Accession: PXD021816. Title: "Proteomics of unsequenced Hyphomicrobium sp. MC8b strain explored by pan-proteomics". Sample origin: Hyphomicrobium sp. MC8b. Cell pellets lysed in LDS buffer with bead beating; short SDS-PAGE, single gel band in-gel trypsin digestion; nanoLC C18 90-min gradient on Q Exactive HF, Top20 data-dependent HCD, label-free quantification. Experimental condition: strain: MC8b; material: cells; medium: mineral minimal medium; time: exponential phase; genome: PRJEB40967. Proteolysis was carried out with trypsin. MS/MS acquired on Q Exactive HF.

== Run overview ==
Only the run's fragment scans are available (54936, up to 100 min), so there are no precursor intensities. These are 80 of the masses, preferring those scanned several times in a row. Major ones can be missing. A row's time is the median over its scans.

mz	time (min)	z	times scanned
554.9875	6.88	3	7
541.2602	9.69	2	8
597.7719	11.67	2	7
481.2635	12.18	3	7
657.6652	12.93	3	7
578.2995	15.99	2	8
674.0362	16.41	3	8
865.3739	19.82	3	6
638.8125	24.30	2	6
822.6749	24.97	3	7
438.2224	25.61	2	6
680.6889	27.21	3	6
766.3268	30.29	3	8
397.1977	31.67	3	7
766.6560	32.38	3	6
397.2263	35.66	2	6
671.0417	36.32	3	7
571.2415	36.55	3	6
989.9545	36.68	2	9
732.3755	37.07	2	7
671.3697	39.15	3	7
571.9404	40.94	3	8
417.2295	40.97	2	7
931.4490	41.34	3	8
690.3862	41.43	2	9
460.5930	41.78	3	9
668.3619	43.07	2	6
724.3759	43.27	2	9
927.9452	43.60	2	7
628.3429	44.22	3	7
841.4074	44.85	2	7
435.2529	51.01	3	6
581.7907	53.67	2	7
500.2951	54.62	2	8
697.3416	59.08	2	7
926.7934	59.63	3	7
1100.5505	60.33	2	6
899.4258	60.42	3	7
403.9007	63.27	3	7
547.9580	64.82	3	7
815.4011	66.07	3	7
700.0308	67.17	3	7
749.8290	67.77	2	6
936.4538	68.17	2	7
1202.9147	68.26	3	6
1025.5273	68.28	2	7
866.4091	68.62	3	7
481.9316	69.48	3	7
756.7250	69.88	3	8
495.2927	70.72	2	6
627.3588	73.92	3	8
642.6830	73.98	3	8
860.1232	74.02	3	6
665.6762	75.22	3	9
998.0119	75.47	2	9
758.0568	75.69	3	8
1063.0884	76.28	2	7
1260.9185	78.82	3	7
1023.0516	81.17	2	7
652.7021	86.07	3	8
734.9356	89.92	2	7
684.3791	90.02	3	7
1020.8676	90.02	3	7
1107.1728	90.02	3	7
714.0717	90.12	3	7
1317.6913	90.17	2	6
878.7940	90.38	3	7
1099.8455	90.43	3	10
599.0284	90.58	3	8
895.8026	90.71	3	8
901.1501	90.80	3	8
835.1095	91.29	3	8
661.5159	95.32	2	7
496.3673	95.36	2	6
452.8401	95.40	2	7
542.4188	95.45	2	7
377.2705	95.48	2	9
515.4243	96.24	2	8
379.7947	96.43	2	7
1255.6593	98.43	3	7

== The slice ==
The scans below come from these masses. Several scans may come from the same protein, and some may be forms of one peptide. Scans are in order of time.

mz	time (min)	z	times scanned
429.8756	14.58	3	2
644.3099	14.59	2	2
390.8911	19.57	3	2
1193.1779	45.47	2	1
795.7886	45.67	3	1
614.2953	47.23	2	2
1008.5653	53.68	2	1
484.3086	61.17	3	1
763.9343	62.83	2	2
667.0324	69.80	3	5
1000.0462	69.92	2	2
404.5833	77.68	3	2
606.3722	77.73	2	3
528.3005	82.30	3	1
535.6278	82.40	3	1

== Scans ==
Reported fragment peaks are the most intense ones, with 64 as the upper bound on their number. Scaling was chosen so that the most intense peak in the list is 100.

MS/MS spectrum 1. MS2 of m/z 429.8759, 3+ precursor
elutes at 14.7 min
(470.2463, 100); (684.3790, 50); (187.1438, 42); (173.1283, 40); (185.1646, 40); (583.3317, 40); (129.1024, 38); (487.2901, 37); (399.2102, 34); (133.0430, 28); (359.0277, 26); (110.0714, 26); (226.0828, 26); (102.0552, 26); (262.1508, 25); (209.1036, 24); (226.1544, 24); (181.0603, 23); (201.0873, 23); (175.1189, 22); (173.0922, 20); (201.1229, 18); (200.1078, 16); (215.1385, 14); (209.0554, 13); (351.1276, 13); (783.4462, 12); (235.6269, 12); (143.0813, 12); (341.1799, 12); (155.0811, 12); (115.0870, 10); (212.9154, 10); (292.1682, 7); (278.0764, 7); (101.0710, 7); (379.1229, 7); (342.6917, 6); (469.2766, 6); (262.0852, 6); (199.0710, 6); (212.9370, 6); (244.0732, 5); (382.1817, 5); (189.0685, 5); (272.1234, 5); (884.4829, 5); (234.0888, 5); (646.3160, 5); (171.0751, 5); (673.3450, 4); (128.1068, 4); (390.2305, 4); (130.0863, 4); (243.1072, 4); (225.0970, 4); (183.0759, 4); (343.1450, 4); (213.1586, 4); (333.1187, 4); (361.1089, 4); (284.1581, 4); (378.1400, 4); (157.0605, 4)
Annotated peaks: y1 +R = 175.1189; y2 +S = 262.1508; y3 +H = 399.2102; y3^2 = 200.1078; y4 +A = 470.2463; y4^2 = 235.6269; y5 +I = 583.3317; y5^2 = 292.1682; y6 +T = 684.3790; y6^2 = 342.6917; y7 +V = 783.4462; y3-17 = 382.1817; b2-18 = 226.0828; a1 = 102.0552; internal TV-28 = 173.1283; internal TI-28 = 187.1438; internal TV = 201.1229; internal AH = 209.1036; internal TI = 215.1385; internal HS = 225.0970; internal C(+57.02)T-28 = 234.0888; internal C(+57.02)T-18 = 244.0732; internal C(+57.02)T = 262.0852; immonium H = 110.0714; immonium C(cam) = 133.0430
Top hit: ENC(+57.02)TVTIAHSR (secure)

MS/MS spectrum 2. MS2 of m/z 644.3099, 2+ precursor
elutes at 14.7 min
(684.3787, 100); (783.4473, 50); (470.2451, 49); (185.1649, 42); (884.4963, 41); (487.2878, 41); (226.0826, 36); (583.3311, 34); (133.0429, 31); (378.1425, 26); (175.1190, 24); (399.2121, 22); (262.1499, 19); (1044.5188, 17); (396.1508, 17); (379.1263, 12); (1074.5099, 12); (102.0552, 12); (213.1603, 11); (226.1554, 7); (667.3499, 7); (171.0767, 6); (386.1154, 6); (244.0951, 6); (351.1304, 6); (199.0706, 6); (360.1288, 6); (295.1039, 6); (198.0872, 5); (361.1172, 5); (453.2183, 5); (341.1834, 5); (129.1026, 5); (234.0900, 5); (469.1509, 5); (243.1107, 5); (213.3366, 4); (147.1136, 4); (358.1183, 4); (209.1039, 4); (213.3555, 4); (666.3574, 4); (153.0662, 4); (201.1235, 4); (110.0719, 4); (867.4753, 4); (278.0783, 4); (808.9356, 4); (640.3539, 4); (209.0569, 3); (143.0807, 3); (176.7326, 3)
The same neutral mass as scan 1, at another charge and at about the same time. Recurring here: that scan's y1, y2, y3, y4, y5, y6 and y7.
Annotated peaks: y1 +R = 175.1190; y2 +S = 262.1499; y3 +H = 399.2121; y4 +A = 470.2451; y5 +I = 583.3311; y6 +T = 684.3787; y7 +V = 783.4473; y8 +T = 884.4963; y9 +C(+57.02) = 1044.5188; b2 +EN = 244.0951; y4-17 = 453.2183; y6-18 = 666.3574; y6-17 = 667.3499; y8-17 = 867.4753; b2-18 = 226.0826; b3-18 = 386.1154; a1 = 102.0552; internal TV = 201.1235; internal AH = 209.1039; immonium H = 110.0719; immonium C(cam) = 133.0429
Top hit: ENC(+57.02)TVTIAHSR (secure)

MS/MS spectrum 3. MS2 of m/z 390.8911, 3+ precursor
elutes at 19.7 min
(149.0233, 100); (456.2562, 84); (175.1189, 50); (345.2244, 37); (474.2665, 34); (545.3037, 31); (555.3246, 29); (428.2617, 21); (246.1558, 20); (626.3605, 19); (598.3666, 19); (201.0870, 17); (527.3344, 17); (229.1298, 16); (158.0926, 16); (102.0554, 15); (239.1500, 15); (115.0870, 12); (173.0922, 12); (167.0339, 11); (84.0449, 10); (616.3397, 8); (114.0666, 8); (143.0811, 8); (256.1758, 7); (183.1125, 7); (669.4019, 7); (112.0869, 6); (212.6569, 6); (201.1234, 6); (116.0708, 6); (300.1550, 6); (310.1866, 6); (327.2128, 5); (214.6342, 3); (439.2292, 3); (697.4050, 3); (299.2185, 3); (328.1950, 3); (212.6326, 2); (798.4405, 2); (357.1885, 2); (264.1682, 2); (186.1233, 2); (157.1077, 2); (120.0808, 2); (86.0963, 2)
Annotated peaks: y1 +R = 175.1189; y2 +A = 246.1558; y3 +V = 345.2244; y4 +E = 474.2665; y5 +A = 545.3037; y6 +A = 616.3397; b2 +VR = 256.1758; b3 +A = 327.2128; b4 +E = 456.2562; b5 +V = 555.3246; b6 +A = 626.3605; b7 +A = 697.4050; y1-18 = 157.1077; y1-17 = 158.0926; y2-17 = 229.1298; y3-17 = 328.1950; b2-17 = 239.1500; b2-17^2 = 120.0808; b3-17 = 310.1866; b4-17 = 439.2292; a3 = 299.2185; a4 = 428.2617; a6 = 598.3666; a7 = 669.4019; internal AA-28 = 115.0870; internal AA = 143.0811; internal AE-28 = 173.0922; internal AE = 201.0870; internal AEV = 300.1550; internal RAE = 357.1885; immonium E-18 = 84.0449; immonium E = 102.0554; immonium R-17 = 112.0869
Top hit: VRAEVAAEVAR (secure)

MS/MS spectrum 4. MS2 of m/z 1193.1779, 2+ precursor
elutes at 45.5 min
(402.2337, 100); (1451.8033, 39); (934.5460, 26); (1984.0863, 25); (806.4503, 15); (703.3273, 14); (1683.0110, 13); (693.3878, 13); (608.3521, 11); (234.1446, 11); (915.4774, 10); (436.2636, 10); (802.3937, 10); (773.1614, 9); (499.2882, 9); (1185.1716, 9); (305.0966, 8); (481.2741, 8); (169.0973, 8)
Annotated peaks: y2 +SK = 234.1446; y4 +PA = 402.2337; y7 +GED = 703.3273; y8 +V = 802.3937; y9 +L = 915.4774; y15 = 1451.8033; b4 = 499.2882; b7 +HGL = 806.4503; b8 +K = 934.5460; b4-18 = 481.2741; internal PA = 169.0973; internal HGLK = 436.2636
Top hit: LQKEHGLKPGLAVVLVGEDPASK (probable)

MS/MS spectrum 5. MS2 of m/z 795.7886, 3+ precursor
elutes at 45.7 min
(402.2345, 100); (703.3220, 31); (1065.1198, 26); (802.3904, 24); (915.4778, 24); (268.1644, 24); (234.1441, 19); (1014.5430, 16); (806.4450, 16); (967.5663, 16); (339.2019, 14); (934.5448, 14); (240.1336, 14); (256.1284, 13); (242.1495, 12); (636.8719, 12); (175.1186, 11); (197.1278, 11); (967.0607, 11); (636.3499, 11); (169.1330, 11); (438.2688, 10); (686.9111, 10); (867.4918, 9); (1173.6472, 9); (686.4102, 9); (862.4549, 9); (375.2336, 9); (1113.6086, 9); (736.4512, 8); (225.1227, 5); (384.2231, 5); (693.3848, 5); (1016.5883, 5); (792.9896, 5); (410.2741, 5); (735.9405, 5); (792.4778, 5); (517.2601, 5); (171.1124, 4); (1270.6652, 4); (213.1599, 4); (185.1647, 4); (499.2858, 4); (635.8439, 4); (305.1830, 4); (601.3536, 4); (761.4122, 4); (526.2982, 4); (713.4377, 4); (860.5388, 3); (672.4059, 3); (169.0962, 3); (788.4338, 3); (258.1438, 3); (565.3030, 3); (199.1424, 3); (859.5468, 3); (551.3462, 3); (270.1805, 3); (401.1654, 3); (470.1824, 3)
The same neutral mass as scan 4, at another charge and at about the same time. Shared peaks include scan 4's b4, b7, b8, y2, y4, y7, y8 and y9.
Annotated peaks: y2 +SK = 234.1441; y3 +A = 305.1830; y4 +P = 402.2345; y5 +D = 517.2601; y7 +GE = 703.3220; y8 +V = 802.3904; y9 +L = 915.4778; y10 +V = 1014.5430; y11 +V = 1113.6086; b2 +LQ = 242.1495; b4 +KE = 499.2858; b5 +H = 636.3499; b7 +GL = 806.4450; b8 +K = 934.5448; b11^2 +PGL = 601.3536; b12^2 +A = 636.8719; b13^2 +V = 686.4102; b14^2 +V = 735.9405; b15^2 +L = 792.4778; y4-18 = 384.2231; b2-17 = 225.1227; b7-18 = 788.4338; internal PA = 169.0962; internal GL = 171.1124; internal VL-28 = 185.1647; internal VV = 199.1424; internal VL = 213.1599; internal KE-18 = 240.1336; internal PAS = 256.1284; internal KE = 258.1438; internal PGL = 268.1644; internal AVV = 270.1805; internal PGLA = 339.2019; internal VGED = 401.1654; internal PGLAV = 438.2688; b13^2 iso1 = 686.9111
Top hit: LQKEHGLKPGLAVVLVGEDPASK (secure)

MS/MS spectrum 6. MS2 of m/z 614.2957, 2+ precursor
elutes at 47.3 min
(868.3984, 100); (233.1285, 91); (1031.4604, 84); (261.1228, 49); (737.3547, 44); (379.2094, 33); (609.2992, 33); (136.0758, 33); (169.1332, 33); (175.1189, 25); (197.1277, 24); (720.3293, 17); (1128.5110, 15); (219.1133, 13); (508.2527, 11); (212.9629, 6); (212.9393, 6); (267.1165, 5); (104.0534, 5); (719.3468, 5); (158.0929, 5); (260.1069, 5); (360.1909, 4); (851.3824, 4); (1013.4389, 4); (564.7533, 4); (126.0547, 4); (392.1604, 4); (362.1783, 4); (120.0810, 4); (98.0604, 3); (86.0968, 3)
Annotated peaks: y1 +R = 175.1189; y3 +GF = 379.2094; y4 +E = 508.2527; y5 +T = 609.2992; y6 +Q = 737.3547; y7 +M = 868.3984; y8 +Y = 1031.4604; y9 +P = 1128.5110; y9^2 = 564.7533; b2 +VP = 197.1277; b3 +Y = 360.1909; b6 +MQT = 720.3293; y1-17 = 158.0929; y3-17 = 362.1783; y6-18 = 719.3468; y7-17 = 851.3824; y8-18 = 1013.4389; a2 = 169.1332; internal PY-28 = 233.1285; internal MQ = 260.1069; internal PY = 261.1228; internal PYM = 392.1604; immonium M = 104.0534; immonium F = 120.0810; immonium Y = 136.0758
Top hit: VPYMQTEGFR (secure)

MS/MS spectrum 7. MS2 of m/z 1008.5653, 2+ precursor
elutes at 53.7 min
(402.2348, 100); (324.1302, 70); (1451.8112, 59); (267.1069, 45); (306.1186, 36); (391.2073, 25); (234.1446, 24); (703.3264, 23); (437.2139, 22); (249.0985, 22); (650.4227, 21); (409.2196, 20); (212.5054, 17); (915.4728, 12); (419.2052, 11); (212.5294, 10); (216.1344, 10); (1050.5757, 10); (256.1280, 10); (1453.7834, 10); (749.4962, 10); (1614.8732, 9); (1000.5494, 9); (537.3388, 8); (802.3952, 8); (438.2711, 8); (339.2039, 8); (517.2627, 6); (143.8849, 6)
Relative to scan 4, the neutral mass is about 369.23 Da lighter. Recurring here: that scan's y2, y4, y7, y8, y9 and y15. Moved by the same mass: scan 4's b7 to 437.2139 (b4 here).
Annotated peaks: y2 +SK = 234.1446; y4 +PA = 402.2348; y5 +D = 517.2627; y7 +GE = 703.3264; y8 +V = 802.3952; y9 +L = 915.4728; y15 = 1451.8112; b2 +EH = 267.1069; b3 +G = 324.1302; b4 +L = 437.2139; b16 = 1614.8732; y2-18 = 216.1344; b2-18 = 249.0985; b3-18 = 306.1186; b4-18 = 419.2052; a4 = 409.2196; internal PAS = 256.1280; internal PGLA = 339.2039; internal PGLAV = 438.2711; internal PGLAVV = 537.3388
Top hit: EHGLKPGLAVVLVGEDPASK (secure)

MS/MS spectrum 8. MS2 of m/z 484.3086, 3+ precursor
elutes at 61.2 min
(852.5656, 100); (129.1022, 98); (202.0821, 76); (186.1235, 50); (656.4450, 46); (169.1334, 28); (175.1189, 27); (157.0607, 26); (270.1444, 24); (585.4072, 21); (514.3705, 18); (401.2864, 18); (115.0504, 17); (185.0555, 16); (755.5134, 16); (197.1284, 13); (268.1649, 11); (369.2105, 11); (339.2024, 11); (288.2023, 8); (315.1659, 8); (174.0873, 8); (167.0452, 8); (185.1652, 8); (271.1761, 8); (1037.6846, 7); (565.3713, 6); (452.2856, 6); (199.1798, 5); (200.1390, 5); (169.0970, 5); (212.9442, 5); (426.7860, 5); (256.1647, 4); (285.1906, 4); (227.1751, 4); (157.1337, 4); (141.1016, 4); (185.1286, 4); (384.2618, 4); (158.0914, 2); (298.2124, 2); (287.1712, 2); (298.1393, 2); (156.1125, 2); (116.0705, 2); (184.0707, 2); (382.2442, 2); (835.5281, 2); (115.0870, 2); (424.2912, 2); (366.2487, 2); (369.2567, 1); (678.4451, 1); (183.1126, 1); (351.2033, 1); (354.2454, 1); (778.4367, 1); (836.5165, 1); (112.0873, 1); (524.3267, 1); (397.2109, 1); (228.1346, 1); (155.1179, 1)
Annotated peaks: y1 +R = 175.1189; y2 +L = 288.2023; y3 +L = 401.2864; y4 +L = 514.3705; y5 +A = 585.4072; y6 +A = 656.4450; y7 +V = 755.5134; y8 +P = 852.5656; y8^2 = 426.7860; y10 +GK = 1037.6846; b2 +SN = 202.0821; b3 +I = 315.1659; y1-17 = 158.0914; y2-17 = 271.1761; y3-17 = 384.2618; b2-18 = 184.0707; b2-17 = 185.0555; b3-17 = 298.1393; b4-17 = 397.2109; a2 = 174.0873; a3 = 287.1712; internal AL-28 = 157.1337; internal PV-28 = 169.1334; internal AL = 185.1286; internal GK = 186.1235; internal PV = 197.1284; internal LL-28 = 199.1798; internal NI-28 = 200.1390; internal LL = 227.1751; internal NI = 228.1346; internal AAL = 256.1647; internal PVA = 268.1649; internal VGK = 285.1906; internal ALL = 298.2124; internal PVAA = 339.2024; internal VGKP = 382.2442; internal PVAAL = 452.2856; internal PVAALL = 565.3713; immonium R-17 = 112.0873
Top hit: SNIVGKPVAALLLR (secure)

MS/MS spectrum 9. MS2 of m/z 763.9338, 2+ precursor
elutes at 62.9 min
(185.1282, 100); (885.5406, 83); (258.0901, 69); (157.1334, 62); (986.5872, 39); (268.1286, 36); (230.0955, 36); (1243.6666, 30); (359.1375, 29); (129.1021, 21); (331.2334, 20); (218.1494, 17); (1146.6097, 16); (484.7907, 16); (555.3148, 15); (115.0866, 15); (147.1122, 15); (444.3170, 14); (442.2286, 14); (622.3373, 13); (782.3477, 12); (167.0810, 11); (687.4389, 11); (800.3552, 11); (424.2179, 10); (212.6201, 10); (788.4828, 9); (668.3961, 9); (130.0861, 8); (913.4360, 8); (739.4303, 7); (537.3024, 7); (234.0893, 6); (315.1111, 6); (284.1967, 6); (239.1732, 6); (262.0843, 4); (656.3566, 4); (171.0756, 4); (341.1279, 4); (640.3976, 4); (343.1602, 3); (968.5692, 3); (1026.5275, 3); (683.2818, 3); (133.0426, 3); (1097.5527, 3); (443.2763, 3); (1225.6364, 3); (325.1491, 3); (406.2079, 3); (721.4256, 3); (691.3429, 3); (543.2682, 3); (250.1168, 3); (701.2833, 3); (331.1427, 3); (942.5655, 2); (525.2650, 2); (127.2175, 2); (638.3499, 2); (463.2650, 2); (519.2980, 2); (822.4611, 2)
Annotated peaks: y1 +K = 147.1122; y2 +A = 218.1494; y3 +L = 331.2334; y4 +I = 444.3170; y7 +GSV = 687.4389; y8 +T = 788.4828; y9 +P = 885.5406; y9^2 = 443.2763; y10 +T = 986.5872; y11 +C(+57.02) = 1146.6097; y12 +P = 1243.6666; y12^2 = 622.3373; b2 +AL = 185.1282; b3 +V = 284.1967; y1-18 = 129.1021; y1-17 = 130.0861; y10-18 = 968.5692; y10-18^2 = 484.7907; a2 = 157.1334; internal PC(+57.02)-28 = 230.0955; internal C(+57.02)T-28 = 234.0893; internal PC(+57.02) = 258.0901; internal C(+57.02)T = 262.0843; internal PC(+57.02)T-18 = 341.1279; internal PTGS = 343.1602; internal PC(+57.02)T = 359.1375; internal PTGSV = 442.2286; internal PTGSVI = 555.3148; immonium C(cam) = 133.0426
Top hit: ALVPC(+57.02)TPTGSVILAK (secure)

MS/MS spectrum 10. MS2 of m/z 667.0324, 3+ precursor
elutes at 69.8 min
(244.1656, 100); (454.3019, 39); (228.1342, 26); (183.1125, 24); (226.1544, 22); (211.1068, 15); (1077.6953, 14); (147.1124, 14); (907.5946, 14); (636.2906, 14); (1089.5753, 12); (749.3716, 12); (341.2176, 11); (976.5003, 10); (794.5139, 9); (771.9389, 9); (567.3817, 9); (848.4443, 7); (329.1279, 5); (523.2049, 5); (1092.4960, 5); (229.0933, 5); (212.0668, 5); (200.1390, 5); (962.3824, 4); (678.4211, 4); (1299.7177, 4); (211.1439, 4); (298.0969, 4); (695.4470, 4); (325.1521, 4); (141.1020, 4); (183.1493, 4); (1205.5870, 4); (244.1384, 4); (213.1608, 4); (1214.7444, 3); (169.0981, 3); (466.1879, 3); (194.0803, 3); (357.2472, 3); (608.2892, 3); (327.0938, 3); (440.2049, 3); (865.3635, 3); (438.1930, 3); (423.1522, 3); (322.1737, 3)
Annotated peaks: y1 +K = 147.1124; y2 +P = 244.1656; y3 +L = 357.2472; y4 +P = 454.3019; y5 +L = 567.3817; y6 +Q = 695.4470; y7 +V = 794.5139; y8 +L = 907.5946; y10 +GI = 1077.6953; y11 +H = 1214.7444; y14^2 +PAC(+57.02) = 771.9389; b2 +LN = 228.1342; b10 = 1092.4960; b11 +L = 1205.5870; y2-18 = 226.1544; y6-17 = 678.4211; b2-17 = 211.1068; b3-17 = 325.1521; b9-17 = 962.3824; a2 = 200.1390; internal PA-28 = 141.1020; internal PA = 169.0981; internal LP-28 = 183.1493; internal LP = 211.1439; internal LV = 213.1608; internal NN = 229.0933; internal C(+57.02)H = 298.0969; internal PAC(+57.02) = 329.1279; internal LVQ = 341.2176; internal PAC(+57.02)H = 466.1879; internal PAC(+57.02)HG = 523.2049; internal PAC(+57.02)HGI = 636.2906
Top hit: LNNDPAC(+57.02)HGILVQLPLPK (secure)

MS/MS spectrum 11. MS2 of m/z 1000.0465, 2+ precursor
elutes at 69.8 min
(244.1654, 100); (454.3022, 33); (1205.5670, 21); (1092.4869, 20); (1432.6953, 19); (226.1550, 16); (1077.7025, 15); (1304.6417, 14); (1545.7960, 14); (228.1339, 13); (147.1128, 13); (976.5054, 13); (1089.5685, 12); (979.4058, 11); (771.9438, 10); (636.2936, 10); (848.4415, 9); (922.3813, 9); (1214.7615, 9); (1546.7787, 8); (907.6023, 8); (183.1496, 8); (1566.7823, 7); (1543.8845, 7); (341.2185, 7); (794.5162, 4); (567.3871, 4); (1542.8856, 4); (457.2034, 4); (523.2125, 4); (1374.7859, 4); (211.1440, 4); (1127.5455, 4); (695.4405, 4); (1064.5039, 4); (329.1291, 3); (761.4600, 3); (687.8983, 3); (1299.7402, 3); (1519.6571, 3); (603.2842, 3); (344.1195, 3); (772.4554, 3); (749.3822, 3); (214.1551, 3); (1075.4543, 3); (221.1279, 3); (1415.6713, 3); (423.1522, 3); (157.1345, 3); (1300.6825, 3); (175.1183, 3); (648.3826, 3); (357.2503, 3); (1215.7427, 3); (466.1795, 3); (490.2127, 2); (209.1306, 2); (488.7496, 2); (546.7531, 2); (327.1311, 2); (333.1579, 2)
The same neutral mass as scan 10, in a different charge state and at about the same time. Recurring here: scan 10's y4, y5, y6, y7, y8, y10, y11 and y14^2.
Annotated peaks: y1 +K = 147.1128; y2 +P = 244.1654; y3 +L = 357.2503; y4 +P = 454.3022; y5 +L = 567.3871; y6 +Q = 695.4405; y7 +V = 794.5162; y8 +L = 907.6023; y10 +GI = 1077.7025; y11 +H = 1214.7615; y12 +C(+57.02) = 1374.7859; y12^2 = 687.8983; y14 +PA = 1542.8856; y14^2 = 771.9438; b2 +LN = 228.1339; b4 +ND = 457.2034; b8 = 922.3813; b9 +G = 979.4058; b9^2 = 490.2127; b10 +I = 1092.4869; b10^2 = 546.7531; b11 +L = 1205.5670; b11^2 = 603.2842; b12 +V = 1304.6417; b13 +Q = 1432.6953; b14 +L = 1545.7960; y2-18 = 226.1550; b10-17 = 1075.4543; b13-17 = 1415.6713; internal LP-28 = 183.1496; internal LP = 211.1440; internal NDP = 327.1311; internal PAC(+57.02) = 329.1291; internal LVQ = 341.2185; internal NND = 344.1195; internal PAC(+57.02)HGI = 636.2936; y14 iso1 = 1543.8845
Top hit: LNNDPAC(+57.02)HGILVQLPLPK (secure)

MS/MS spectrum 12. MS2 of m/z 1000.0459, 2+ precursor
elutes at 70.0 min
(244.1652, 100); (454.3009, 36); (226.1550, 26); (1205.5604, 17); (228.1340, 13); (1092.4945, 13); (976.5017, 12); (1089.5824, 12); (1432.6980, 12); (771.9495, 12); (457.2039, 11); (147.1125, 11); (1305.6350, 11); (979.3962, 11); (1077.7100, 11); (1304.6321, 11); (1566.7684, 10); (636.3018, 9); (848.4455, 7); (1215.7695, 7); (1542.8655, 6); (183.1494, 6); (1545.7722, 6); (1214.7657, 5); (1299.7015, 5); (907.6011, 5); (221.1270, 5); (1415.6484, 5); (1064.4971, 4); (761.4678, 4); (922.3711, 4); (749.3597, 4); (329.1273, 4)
Same precursor as scan 11 and at about the same time. Shared peaks include scan 11's y1, y2, y4, y8, y10, y11, y14 and y14^2.
Annotated peaks: y1 +K = 147.1125; y2 +P = 244.1652; y4 +PL = 454.3009; y8 = 907.6011; y10 +GI = 1077.7100; y11 +H = 1214.7657; y14 +PAC(+57.02) = 1542.8655; y14^2 = 771.9495; b2 +LN = 228.1340; b4 +ND = 457.2039; b8 = 922.3711; b9 +G = 979.3962; b10 +I = 1092.4945; b11 +L = 1205.5604; b12 +V = 1304.6321; b13 +Q = 1432.6980; b14 +L = 1545.7722; y2-18 = 226.1550; b13-17 = 1415.6484; a10 = 1064.4971; internal PAC(+57.02) = 329.1273; y11 iso1 = 1215.7695; b12 iso1 = 1305.6350
Top hit: LNNDPAC(+57.02)HGILVQLPLPK (secure)

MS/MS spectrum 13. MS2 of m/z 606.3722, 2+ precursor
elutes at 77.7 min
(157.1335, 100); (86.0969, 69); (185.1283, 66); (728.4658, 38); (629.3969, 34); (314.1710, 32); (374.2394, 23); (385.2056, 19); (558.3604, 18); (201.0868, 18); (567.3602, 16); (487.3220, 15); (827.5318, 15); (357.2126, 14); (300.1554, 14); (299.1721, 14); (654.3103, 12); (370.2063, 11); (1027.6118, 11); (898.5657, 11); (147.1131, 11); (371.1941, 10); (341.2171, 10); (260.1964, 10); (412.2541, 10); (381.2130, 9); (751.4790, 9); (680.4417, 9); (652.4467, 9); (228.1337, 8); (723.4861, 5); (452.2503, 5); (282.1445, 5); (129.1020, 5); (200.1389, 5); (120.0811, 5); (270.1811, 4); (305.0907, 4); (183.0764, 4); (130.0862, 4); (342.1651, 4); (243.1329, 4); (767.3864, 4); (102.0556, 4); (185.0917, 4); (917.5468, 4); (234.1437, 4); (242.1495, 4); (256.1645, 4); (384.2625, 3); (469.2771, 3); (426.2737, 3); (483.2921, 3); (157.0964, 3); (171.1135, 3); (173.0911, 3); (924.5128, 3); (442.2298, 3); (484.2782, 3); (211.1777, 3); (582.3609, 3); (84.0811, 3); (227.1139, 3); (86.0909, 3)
Annotated peaks: none
Top hit: no reliable match

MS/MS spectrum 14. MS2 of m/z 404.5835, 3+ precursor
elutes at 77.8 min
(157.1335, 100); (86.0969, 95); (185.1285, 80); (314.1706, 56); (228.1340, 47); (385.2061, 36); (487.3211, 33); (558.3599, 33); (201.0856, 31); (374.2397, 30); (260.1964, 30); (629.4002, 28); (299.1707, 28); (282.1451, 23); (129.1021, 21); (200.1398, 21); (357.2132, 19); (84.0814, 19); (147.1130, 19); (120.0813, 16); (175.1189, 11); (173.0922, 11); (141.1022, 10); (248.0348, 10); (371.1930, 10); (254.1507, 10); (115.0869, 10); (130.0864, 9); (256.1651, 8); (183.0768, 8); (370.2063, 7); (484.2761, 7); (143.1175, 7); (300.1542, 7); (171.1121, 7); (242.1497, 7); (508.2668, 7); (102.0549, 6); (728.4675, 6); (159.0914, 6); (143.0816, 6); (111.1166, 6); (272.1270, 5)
Annotated peaks: y1 +K = 147.1130; y2 +L = 260.1964; y3 +N = 374.2397; y4 +L = 487.3211; y5 +A = 558.3599; y6 +A = 629.4002; y7 +V = 728.4675; b2 +AV = 171.1121; b3 +E(+14.02) = 314.1706; b4 +A = 385.2061; b5 +V = 484.2761; y1-18 = 129.1021; y1-17 = 130.0864; y3-17 = 357.2132; a2 = 143.1175; internal AA-28 = 115.0869; internal AA = 143.0816; internal AL-28 = 157.1335; internal AL = 185.1285; internal LN-28 = 200.1398; internal LN = 228.1340; internal VAA = 242.1497; internal AAL = 256.1651; internal ALN = 299.1707; internal AALN = 370.2063; immonium K-17 = 84.0814; immonium L/I = 86.0969
Top hit: AVE(+14.02)AVVAALNLK (favoured)

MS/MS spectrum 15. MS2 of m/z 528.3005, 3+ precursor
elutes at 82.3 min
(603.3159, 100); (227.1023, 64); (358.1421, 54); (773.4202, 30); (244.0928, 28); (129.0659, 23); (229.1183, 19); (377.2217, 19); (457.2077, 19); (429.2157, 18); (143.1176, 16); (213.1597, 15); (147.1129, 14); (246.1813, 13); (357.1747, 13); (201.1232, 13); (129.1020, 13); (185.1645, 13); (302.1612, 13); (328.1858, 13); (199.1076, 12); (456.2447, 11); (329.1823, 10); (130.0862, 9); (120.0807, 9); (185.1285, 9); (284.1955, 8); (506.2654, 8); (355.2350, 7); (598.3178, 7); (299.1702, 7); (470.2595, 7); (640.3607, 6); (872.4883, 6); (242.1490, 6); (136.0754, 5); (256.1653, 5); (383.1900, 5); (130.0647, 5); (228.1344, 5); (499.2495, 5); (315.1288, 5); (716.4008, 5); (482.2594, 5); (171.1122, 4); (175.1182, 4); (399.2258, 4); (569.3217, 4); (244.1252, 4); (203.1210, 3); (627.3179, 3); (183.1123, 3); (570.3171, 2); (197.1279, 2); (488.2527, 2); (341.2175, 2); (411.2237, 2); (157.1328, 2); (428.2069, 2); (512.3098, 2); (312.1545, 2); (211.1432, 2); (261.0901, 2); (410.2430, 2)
Annotated peaks: y1 +K = 147.1129; y2 +V = 246.1813; y3 +M = 377.2217; y4 +E = 506.2654; y5 +P = 603.3159; y5^2 = 302.1612; y6 +I = 716.4008; y7 +G = 773.4202; y8 +V = 872.4883; b2 +GA = 129.0659; b3 +D = 244.0928; b4 +L = 357.1747; b5 +V = 456.2447; b6 +I = 569.3217; b7 +A = 640.3607; y1-18 = 129.1020; y1-17 = 130.0862; y4-18 = 488.2527; a4 = 329.1823; internal AV-28 = 143.1176; internal IA-28 = 157.1328; internal AV = 171.1122; internal IA = 185.1285; internal LV-28 = 185.1645; internal PE-28 = 199.1076; internal DL-28 = 201.1232; internal IP = 211.1432; internal LV = 213.1597; internal PE = 227.1023; internal AVG = 228.1344; internal DL = 229.1183; internal AAV = 242.1490; internal IAA = 256.1653; internal EM = 261.0901; internal VIA = 284.1955; internal AAVG = 299.1702; internal DLV = 328.1858; internal AVGI = 341.2175; internal VIAA = 355.2350; internal PEM = 358.1421; internal ADLV = 399.2258; internal PEMV = 457.2077
Top hit: GADLVIAAVGIPEMVK (secure)

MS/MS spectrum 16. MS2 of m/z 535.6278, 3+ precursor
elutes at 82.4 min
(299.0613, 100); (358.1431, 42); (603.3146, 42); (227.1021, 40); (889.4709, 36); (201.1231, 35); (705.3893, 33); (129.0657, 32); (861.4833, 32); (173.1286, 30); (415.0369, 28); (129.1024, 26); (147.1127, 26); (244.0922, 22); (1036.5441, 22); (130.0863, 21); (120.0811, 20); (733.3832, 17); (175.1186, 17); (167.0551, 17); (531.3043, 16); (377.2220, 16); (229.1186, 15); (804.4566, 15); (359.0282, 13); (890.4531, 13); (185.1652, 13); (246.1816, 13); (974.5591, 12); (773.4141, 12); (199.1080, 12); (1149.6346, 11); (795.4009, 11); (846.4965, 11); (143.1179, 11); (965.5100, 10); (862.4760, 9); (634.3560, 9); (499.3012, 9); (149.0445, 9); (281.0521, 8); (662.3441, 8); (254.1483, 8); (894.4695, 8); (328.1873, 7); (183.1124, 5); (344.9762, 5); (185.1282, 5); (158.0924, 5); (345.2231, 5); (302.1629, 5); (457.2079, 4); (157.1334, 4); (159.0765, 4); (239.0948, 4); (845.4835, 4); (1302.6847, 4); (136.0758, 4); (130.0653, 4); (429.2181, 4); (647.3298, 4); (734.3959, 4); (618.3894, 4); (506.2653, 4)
Annotated peaks: none
Top hit: unknown

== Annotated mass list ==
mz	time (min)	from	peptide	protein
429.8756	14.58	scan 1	ENC(+57.02)TVTIAHSR	folD
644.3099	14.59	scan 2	ENC(+57.02)TVTIAHSR	folD
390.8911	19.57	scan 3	VRAEVAAEVAR	folD
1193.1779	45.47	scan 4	LQKEHGLKPGLAVVLVGEDPASK	folD
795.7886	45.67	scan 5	LQKEHGLKPGLAVVLVGEDPASK	folD
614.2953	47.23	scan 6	VPYMQTEGFR	Peptidase M75, Imelysin (N0B0S2)
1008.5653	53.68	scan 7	EHGLKPGLAVVLVGEDPASK	folD
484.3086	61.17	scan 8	SNIVGKPVAALLLR	folD
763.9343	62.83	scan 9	ALVPC(+57.02)TPTGSVILAK	folD
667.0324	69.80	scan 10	LNNDPAC(+57.02)HGILVQLPLPK	a variant or close relative of folD
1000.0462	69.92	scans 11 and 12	LNNDPAC(+57.02)HGILVQLPLPK	a variant or close relative of folD
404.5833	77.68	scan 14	AVE(+14.02)AVVAALNLK (uncertain)	Peptidase M75, Imelysin (N0B0S2), if the peptide is right
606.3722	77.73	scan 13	not assigned	-
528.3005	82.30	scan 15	GADLVIAAVGIPEMVK	folD
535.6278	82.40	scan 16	not assigned	-

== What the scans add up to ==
- Scans 1, 2, 3, 4, 5, 7, 8, 9, 10, 11, 12 and 15: 8 peptides of Bifunctional protein FolD (folD, A0A1I7NS64, Hyphomicrobium facile) or of its close relatives.